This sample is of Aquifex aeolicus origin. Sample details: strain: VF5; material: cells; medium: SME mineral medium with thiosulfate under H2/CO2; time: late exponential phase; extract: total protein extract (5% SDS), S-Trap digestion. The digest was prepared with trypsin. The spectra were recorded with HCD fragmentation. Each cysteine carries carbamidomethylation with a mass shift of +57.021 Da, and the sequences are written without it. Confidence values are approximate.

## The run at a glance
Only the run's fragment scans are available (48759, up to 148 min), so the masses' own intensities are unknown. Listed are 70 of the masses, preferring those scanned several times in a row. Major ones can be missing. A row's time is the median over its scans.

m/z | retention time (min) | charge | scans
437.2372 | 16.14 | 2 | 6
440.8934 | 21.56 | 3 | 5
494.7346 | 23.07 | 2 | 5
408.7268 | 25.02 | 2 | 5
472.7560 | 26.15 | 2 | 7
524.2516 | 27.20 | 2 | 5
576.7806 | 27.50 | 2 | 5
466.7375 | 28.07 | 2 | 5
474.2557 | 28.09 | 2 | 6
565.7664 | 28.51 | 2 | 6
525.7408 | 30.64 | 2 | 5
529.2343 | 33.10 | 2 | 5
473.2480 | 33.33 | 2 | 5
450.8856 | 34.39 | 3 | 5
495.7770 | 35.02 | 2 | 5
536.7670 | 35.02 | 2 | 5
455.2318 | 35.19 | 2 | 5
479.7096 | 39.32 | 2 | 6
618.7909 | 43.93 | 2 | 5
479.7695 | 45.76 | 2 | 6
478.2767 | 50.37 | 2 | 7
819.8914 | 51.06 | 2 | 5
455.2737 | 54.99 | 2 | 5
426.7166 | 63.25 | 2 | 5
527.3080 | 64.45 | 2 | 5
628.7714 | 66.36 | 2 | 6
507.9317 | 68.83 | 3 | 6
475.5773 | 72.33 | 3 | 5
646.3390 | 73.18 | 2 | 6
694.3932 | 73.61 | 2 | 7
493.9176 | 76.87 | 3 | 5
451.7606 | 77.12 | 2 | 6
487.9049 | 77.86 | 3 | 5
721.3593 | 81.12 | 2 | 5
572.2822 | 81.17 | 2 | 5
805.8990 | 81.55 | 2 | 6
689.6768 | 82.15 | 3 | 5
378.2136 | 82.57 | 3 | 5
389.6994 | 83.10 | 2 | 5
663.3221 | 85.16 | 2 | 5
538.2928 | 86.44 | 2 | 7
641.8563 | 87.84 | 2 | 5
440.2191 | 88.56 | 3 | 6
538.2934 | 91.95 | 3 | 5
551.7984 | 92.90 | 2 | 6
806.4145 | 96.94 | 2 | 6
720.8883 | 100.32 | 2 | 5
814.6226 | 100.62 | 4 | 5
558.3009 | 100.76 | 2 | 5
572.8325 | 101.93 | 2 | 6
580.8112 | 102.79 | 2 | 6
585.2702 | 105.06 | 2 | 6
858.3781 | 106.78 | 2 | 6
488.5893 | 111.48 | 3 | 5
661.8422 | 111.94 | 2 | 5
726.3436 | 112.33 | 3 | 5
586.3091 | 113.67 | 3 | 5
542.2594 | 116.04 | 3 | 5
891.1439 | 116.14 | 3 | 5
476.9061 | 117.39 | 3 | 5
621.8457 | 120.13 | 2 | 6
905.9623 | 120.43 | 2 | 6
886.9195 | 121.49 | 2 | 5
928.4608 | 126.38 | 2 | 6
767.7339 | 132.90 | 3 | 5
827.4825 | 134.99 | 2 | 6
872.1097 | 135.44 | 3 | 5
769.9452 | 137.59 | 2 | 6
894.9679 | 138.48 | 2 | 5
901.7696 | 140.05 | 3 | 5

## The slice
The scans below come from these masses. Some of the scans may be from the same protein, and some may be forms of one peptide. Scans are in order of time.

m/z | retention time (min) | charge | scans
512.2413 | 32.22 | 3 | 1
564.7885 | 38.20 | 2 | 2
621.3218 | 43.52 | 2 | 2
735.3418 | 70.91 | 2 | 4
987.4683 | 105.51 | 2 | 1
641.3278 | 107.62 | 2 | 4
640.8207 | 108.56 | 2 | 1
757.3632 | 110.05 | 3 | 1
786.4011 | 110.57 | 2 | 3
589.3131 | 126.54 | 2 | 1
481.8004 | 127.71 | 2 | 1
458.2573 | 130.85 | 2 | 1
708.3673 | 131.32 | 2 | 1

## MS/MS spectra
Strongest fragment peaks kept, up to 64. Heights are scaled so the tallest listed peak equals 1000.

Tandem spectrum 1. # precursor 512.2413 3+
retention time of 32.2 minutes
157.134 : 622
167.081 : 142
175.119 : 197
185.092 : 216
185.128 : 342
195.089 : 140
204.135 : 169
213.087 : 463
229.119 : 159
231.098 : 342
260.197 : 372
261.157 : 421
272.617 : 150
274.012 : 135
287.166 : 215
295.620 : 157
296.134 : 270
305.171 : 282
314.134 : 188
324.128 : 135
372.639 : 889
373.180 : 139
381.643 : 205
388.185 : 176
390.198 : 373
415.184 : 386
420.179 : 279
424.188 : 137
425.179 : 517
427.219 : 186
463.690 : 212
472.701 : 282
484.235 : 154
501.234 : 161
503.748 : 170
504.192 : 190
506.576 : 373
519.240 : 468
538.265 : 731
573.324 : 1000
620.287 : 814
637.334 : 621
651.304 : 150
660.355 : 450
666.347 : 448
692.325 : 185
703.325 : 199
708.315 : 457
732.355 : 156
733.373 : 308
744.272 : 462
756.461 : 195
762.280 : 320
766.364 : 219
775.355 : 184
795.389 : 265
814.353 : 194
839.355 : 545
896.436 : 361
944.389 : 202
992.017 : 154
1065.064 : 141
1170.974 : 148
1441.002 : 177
Fragment annotation:
mz,ion
260.197,y(2) +LK
573.324,y(5) +PSE
287.166,y(5)²⁺
660.355,y(6) +S
295.620,b(5)²⁺
324.128,b(6)²⁺ +G
762.280,b(7) +D
381.643,b(7)²⁺
744.272,b(7)-H2O
372.639,b(7)-H2O²⁺
944.389,b(9)-H2O
472.701,b(9)-H2O²⁺
231.098,a(2)
314.134,int PSE
427.219,int PSEL
Best hit: EEHGHGDISPSELK
Certainty: probable, 95%
Competing matches: none in contention
Protein: Adhesion B (yfeA, O66870)

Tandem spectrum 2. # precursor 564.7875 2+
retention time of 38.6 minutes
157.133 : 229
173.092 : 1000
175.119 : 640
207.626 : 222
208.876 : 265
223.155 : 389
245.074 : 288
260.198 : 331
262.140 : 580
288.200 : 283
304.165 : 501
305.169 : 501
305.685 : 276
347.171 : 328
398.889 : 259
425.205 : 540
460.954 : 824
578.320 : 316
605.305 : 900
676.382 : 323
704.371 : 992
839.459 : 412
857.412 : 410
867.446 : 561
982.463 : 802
Fragment annotation:
mz,ion
262.140,y(2) +DK
425.205,y(3) +Y
605.305,b(5)
704.371,b(6) +V
867.446,b(7) +Y
982.463,b(8) +D
676.382,a(6)
Best hit: RVDAYVYDK
Certainty: confident, 99%
Competing matches: none in contention
Protein: Uncharacterized protein aq_1917 (aq_1917, O67748)

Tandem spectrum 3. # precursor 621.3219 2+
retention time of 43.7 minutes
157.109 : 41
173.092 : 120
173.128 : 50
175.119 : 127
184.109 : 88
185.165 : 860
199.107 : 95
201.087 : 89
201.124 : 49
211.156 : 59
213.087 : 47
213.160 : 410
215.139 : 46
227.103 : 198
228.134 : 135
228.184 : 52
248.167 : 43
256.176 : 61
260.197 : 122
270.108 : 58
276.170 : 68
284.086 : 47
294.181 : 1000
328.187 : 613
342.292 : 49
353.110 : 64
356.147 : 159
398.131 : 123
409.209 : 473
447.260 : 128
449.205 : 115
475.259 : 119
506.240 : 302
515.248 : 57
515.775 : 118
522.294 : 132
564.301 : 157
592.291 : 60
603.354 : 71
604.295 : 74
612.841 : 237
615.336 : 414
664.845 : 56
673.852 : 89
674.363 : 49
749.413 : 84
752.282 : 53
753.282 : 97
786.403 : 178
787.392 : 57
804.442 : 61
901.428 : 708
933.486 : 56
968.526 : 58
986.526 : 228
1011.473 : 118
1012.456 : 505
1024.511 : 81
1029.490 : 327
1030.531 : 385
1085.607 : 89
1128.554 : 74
Fragment annotation:
mz,ion
260.197,y(2) +IK
615.336,y(5) +PEE
786.403,y(7) +GN
901.428,y(8) +N(deam)
1029.490,y(9) +Q
515.248,y(9)²⁺
1128.554,y(10) +V
213.160,b(2) +IV
1011.473,y(9)-H2O
1012.456,y(9)-NH3
506.240,y(9)-H2O²⁺
185.165,a(2)
356.147,int PEE
Best hit: IVQN(deam)GNPEEIK
Certainty: probable, 95%
Competing matches: none in contention
Protein: Uncharacterized protein aq_1917 (aq_1917, O67748)

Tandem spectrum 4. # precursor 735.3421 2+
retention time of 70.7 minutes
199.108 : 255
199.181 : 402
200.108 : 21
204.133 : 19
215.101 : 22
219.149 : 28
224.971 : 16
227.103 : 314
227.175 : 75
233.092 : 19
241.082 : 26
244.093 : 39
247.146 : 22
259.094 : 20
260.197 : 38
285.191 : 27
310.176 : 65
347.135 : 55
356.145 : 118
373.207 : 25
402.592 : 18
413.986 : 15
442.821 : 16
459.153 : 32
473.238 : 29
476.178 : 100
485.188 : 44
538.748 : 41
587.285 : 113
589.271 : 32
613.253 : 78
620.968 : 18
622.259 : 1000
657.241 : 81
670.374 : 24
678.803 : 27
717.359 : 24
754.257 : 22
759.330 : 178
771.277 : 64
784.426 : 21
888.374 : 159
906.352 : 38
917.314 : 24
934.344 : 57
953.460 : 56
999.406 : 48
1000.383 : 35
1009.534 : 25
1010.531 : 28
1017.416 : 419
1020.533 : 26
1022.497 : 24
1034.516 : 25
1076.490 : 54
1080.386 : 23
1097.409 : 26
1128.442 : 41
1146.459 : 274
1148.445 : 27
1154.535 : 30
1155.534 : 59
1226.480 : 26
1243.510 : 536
Fragment annotation:
mz,ion
310.176,y(2) +YK
473.238,y(3) +Y
587.285,y(4) +N
759.330,y(6) +GD
888.374,y(7) +E
1017.416,y(8) +E
1146.459,y(9) +E
1243.510,y(10) +P
622.259,y(10)²⁺
678.803,y(11)²⁺ +I
227.175,b(2) +II
999.406,y(8)-H2O
1000.383,y(8)-NH3
1128.442,y(9)-H2O
1226.480,y(10)-NH3
613.253,y(10)-H2O²⁺
199.181,a(2)
199.108,int PE-CO
227.103,int PE
241.082,int EE-H2O
259.094,int EE
356.145,int PEE
485.188,int PEEE
657.241,int PEEEGD
Best hit: IIPEEEGDNYYK
Certainty: confident, 99%
Competing matches: none in contention
Protein: Adhesion B (yfeA, O66870)

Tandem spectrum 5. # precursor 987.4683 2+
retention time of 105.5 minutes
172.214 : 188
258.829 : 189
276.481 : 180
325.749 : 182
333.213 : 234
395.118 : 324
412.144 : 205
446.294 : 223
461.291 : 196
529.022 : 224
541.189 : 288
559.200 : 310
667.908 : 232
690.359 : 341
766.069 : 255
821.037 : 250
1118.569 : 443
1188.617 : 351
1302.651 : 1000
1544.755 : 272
Fragment annotation:
mz,ion
333.213,y(3) +SVK
446.294,y(4) +I
690.359,y(6) +ED
1188.617,y(11)
1302.651,y(12) +N
1544.755,y(14) +EI
559.200,b(5)
412.144,b(4)-H2O
541.189,b(5)-H2O
Best hit: ENGEEINAEGQLEDISVK
Certainty: probable, 90%
Competing matches: none in contention
Protein: Uncharacterized protein aq_1917 (aq_1917, O67748)

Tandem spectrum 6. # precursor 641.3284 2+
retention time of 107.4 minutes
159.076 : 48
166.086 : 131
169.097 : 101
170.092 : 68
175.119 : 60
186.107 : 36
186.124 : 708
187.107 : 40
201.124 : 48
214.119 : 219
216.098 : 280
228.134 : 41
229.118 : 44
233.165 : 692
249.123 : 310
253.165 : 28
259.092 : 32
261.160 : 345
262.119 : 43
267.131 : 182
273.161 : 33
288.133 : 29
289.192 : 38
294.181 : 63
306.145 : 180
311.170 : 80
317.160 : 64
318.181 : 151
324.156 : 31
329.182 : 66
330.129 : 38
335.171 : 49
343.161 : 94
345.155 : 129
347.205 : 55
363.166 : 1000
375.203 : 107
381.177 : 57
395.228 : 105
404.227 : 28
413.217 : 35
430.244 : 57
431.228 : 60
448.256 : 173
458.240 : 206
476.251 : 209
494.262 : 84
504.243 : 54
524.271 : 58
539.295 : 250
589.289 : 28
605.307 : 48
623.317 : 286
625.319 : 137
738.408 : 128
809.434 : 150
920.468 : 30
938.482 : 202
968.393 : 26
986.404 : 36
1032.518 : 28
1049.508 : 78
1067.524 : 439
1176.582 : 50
Fragment annotation:
mz,ion
294.181,y(2) +FK
395.228,y(3) +T
524.271,y(4) +E
625.319,y(5) +T
738.408,y(6) +L
809.434,y(7) +A
938.482,y(8) +E
1067.524,y(9) +E
214.119,b(2) +NV
343.161,b(3) +E
920.468,y(8)-H2O
1049.508,y(9)-H2O
186.124,a(2)
330.129,int EEA
Best hit: NVEEALTETFK selected as M+1
Certainty: probable, 90%
Competing matches: none in contention
Protein: Adhesion B (yfeA, O66870)

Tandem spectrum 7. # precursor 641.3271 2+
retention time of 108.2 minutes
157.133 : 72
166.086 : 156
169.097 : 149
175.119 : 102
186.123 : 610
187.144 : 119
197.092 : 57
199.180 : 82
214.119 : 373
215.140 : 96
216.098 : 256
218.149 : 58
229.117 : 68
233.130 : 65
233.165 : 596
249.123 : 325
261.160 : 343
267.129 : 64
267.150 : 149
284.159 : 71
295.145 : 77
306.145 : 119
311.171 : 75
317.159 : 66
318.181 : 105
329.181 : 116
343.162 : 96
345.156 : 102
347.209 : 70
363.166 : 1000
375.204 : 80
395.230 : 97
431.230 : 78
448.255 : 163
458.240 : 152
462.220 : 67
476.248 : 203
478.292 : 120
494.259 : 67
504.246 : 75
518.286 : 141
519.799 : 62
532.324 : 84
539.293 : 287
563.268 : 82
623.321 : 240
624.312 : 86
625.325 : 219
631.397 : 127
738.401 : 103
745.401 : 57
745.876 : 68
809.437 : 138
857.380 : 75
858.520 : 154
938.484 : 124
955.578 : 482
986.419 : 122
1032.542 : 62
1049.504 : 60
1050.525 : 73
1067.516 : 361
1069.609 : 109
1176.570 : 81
Fragment annotation:
mz,ion
395.230,y(3) +TFK
625.325,y(5) +TE
738.401,y(6) +L
809.437,y(7) +A
938.484,y(8) +E
1067.516,y(9) +E
214.119,b(2) +NV
343.162,b(3) +E
1049.504,y(9)-H2O
197.092,b(2)-NH3
186.123,a(2)
Best hit: NVEEALTETFK selected as M+1
Certainty: probable, 90%
Competing matches: none in contention
Protein: Adhesion B (yfeA, O66870)

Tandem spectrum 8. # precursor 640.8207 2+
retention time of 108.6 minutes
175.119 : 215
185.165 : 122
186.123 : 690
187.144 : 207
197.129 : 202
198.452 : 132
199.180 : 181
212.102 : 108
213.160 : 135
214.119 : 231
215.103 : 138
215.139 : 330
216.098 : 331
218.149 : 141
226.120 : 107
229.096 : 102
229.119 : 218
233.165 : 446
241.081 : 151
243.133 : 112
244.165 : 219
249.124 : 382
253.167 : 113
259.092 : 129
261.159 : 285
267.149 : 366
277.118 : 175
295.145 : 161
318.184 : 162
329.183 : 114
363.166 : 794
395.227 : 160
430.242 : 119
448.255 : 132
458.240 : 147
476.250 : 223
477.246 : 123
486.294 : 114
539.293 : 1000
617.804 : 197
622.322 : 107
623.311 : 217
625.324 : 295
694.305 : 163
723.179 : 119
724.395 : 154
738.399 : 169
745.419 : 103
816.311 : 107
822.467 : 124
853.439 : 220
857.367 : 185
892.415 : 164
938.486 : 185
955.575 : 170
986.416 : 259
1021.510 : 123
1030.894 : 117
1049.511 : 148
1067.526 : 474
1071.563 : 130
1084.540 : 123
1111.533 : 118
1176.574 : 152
Fragment annotation:
mz,ion
395.227,y(3) +TFK
625.324,y(5) +TE
738.399,y(6) +L
938.486,y(8) +EA
1067.526,y(9) +E
214.119,b(2) +NV
1049.511,y(9)-H2O
186.123,a(2)
Best hit: NVEEALTETFK
Certainty: likely, 75%
Competing matches: none of these (unlikely, 25%)
Protein: Adhesion B (yfeA, O66870), if the peptide is right

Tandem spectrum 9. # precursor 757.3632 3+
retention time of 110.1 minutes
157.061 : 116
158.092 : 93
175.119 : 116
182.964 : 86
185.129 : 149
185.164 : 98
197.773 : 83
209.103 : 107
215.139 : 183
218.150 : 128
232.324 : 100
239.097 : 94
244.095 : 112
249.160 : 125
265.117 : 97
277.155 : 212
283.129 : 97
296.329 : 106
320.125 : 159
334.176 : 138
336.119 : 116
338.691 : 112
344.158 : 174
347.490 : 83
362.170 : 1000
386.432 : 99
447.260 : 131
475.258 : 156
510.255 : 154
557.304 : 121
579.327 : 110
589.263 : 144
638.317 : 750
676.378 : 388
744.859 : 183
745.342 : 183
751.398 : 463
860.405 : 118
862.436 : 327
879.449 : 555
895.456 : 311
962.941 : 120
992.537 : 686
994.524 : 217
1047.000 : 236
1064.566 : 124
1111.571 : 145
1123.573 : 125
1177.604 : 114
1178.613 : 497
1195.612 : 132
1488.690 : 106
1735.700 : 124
Fragment annotation: no assignments
Best hit: no reliable match

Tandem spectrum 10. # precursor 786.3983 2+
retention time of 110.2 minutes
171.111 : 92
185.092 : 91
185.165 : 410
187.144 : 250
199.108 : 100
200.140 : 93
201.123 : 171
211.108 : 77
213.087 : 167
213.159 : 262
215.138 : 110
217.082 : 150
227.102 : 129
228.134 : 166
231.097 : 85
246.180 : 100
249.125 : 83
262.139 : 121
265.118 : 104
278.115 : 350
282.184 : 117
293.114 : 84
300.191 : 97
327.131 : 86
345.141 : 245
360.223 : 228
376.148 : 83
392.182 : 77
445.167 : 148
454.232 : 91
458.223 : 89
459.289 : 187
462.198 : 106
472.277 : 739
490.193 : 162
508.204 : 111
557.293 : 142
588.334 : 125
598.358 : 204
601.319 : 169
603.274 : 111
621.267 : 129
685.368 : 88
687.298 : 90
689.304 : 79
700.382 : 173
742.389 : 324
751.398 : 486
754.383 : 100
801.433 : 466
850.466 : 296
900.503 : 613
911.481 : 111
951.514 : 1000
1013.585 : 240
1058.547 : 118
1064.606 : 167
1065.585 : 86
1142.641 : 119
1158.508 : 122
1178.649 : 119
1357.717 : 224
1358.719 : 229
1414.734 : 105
Fragment annotation:
mz,ion
246.180,y(2) +VK
360.223,y(3) +N
459.289,y(4) +V
588.334,y(5) +E
751.398,y(6) +Y
850.466,y(7) +V
951.514,y(8) +T
1064.606,y(9) +I
1178.649,y(10) +N
231.097,b(2) +ET
508.204,b(4) +YN
213.087,b(2)-H2O
376.148,b(3)-H2O
490.193,b(4)-H2O
603.274,b(5)-H2O
392.182,int VYE
Best hit: ETYNITVYEVNVK
Certainty: confident, 99%
Competing matches: none in contention
Protein: Adhesion B (yfeA, O66870)

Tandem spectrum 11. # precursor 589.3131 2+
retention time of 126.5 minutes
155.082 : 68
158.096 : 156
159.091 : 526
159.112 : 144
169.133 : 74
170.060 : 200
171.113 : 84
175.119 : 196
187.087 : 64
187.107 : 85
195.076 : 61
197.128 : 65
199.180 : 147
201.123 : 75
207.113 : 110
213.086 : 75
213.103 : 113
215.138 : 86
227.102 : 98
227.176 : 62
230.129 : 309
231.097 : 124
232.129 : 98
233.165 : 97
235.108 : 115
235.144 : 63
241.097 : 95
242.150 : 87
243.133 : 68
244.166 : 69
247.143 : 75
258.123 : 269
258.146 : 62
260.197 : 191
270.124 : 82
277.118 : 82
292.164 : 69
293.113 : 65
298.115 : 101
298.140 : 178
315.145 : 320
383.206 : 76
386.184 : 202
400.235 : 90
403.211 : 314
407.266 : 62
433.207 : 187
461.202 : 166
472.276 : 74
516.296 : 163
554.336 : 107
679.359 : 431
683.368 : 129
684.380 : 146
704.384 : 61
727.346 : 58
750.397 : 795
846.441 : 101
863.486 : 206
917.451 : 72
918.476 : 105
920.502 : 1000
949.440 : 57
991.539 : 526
Fragment annotation:
mz,ion
175.119,y(1) +R
403.211,y(3) +PM
516.296,y(4) +I
679.359,y(5) +Y
750.397,y(6) +A
863.486,y(7) +L
920.502,y(8) +G
991.539,y(9) +A
258.123,b(2) +WA
315.145,b(3) +G
386.184,y(3)-NH3
230.129,a(2)
171.113,int GL
207.113,int AY-CO
235.108,int AY
242.150,int AGL
159.091,W immonium
Best hit: WAGLAYIPMR
Certainty: confident, 99%
Competing matches: none in contention
Protein: Uncharacterized protein aq_255 (aq_255, O66616)

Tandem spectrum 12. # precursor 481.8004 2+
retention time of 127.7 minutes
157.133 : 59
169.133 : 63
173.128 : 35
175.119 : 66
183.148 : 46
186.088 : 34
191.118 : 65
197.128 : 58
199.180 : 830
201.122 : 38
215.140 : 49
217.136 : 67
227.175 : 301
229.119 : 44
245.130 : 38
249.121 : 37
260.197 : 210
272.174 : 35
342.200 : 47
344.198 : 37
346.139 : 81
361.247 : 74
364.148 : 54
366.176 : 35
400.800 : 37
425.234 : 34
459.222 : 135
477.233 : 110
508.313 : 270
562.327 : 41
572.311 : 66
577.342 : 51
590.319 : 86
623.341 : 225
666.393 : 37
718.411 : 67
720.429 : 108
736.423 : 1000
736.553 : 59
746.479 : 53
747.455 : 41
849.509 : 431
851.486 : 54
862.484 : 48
Fragment annotation:
mz,ion
260.197,y(2) +LK
361.247,y(3) +T
508.313,y(4) +F
623.341,y(5) +D
736.423,y(6) +L
849.509,y(7) +L
227.175,b(2) +IL
718.411,y(6)-H2O
199.180,a(2)
197.128,int TL-H2O
201.122,int LD-CO
215.140,int TL
229.119,int LD
342.200,int LLD
346.139,int DFT-H2O
364.148,int DFT
477.233,int LDFT
Best hit: ILLDFTLK
Certainty: confident, 99%
Competing matches: none in contention
Protein: Uncharacterized protein aq_1917 (aq_1917, O67748)

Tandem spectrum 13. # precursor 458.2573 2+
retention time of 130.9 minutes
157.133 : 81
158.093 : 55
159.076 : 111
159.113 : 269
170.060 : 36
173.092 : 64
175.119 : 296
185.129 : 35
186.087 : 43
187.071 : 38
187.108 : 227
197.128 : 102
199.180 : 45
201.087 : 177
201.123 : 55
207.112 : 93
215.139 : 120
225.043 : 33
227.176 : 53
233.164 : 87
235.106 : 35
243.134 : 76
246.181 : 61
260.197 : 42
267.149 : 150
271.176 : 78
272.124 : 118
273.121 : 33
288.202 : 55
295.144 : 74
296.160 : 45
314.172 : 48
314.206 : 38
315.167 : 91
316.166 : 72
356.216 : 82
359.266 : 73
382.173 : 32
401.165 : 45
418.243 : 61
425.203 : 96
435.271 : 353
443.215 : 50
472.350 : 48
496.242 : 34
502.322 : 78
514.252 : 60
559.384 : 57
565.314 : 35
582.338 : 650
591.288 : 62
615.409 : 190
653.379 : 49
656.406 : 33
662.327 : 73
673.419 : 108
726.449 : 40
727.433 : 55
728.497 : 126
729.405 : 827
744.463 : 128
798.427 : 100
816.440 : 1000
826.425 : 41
Fragment annotation:
mz,ion
175.119,y(1) +R
288.202,y(2) +L
435.271,y(3) +F
582.338,y(4) +F
729.405,y(5) +F
816.440,y(6) +S
187.108,b(2) +VS
158.093,y(1)-NH3
271.176,y(2)-NH3
418.243,y(3)-NH3
565.314,y(4)-NH3
798.427,y(6)-H2O
316.166,b(3)-H2O
159.113,a(2)
207.112,int SF-CO
235.106,int SF
267.149,int FF-CO
295.144,int FF
382.173,int SFF
Best hit: VSFFFLR
Certainty: confident, 99%
Competing matches: none in contention
Protein: Uncharacterized protein aq_1917 (aq_1917, O67748)
Another precursor seems to contribute: EIAEAIANSLLVK/3 at m/z 457.60, with b(2) 243.134, y(2) 246.181, b(3) 314.172, y(3) 359.266, b(4) 443.215, y(4) 472.350, b(5) 514.252, y(5) 559.384, y(6) 673.419, y(7) 744.463

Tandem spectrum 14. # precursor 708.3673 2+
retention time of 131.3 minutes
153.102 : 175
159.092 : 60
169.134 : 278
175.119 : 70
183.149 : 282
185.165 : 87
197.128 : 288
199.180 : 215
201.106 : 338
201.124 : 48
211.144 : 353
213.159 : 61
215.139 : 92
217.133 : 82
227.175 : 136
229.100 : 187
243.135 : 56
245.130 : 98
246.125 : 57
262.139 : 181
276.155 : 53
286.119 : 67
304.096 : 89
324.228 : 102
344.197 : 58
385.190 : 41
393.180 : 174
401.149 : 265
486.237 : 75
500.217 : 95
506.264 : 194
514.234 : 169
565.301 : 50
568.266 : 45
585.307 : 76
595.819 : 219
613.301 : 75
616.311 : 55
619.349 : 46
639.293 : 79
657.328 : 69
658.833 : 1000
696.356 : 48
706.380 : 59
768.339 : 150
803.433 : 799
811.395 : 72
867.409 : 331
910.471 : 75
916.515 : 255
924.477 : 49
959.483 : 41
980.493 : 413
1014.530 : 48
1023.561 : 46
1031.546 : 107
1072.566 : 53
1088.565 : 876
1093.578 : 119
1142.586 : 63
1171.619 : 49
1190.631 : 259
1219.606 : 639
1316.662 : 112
Fragment annotation:
mz,ion
262.139,y(2) +DK
393.180,y(3) +M
506.264,y(4) +L
619.349,y(5) +I
706.380,y(6) +S
803.433,y(7) +P
916.515,y(8) +L
1031.546,y(9) +D
1088.565,y(10) +G
1219.606,y(11) +M
1316.662,y(12) +P
658.833,y(12)²⁺
197.128,b(2) +VP
385.190,b(4) +MG
500.217,b(5) +D
613.301,b(6) +L
910.471,b(9) +PSI
1023.561,b(10) +L
169.134,a(2)
585.307,a(6)
183.149,int LP-CO
199.180,int IL-CO
201.106,int PM-CO
201.124,int SI
211.144,int LP
227.175,int IL
229.100,int PM
245.130,int LM
304.096,int MGD
401.149,int PMGD
514.234,int PMGDL
657.328,int PSILMD
Best hit: VPMGDLPSILMDK
Certainty: confident, 99%
Competing matches: none in contention
Protein: Uncharacterized protein aq_255 (aq_255, O66616)

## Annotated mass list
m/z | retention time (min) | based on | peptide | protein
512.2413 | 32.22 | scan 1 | EEHGHGDISPSELK | yfeA
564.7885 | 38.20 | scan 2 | RVDAYVYDK | aq_1917
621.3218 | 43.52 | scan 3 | IVQN(deam)GNPEEIK | aq_1917
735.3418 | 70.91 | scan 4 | IIPEEEGDNYYK | yfeA
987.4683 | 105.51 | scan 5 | ENGEEINAEGQLEDISVK | aq_1917
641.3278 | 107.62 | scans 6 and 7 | NVEEALTETFK selected as M+1 | yfeA
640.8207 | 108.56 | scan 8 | NVEEALTETFK (uncertain) | yfeA, if the peptide is right
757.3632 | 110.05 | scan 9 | unassigned | -
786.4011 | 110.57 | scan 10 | ETYNITVYEVNVK | yfeA
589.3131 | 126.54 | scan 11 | WAGLAYIPMR | aq_255
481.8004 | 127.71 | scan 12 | ILLDFTLK | aq_1917
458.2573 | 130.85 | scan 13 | VSFFFLR | aq_1917
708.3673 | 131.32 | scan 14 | VPMGDLPSILMDK | aq_255

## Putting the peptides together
- Scans 1, 4, 6, 7 and 10: 4 peptides of Adhesion B (yfeA, O66870). These scans cover residues 129-139, 195-208 and 238-262 of its 278 residues. Scan 8 may belong here too.
- Scans 2, 3, 5, 12 and 13: 5 peptides of Uncharacterized protein aq_1917 (aq_1917, O67748). These scans cover residues 104-114, 154-162, 183-189, 245-262 and 280-287 of its 345 residues.
- Scans 11 and 14: 2 peptides of Uncharacterized protein aq_255 (aq_255, O66616). These scans cover residues 99-111 and 114-123 of its 161 residues.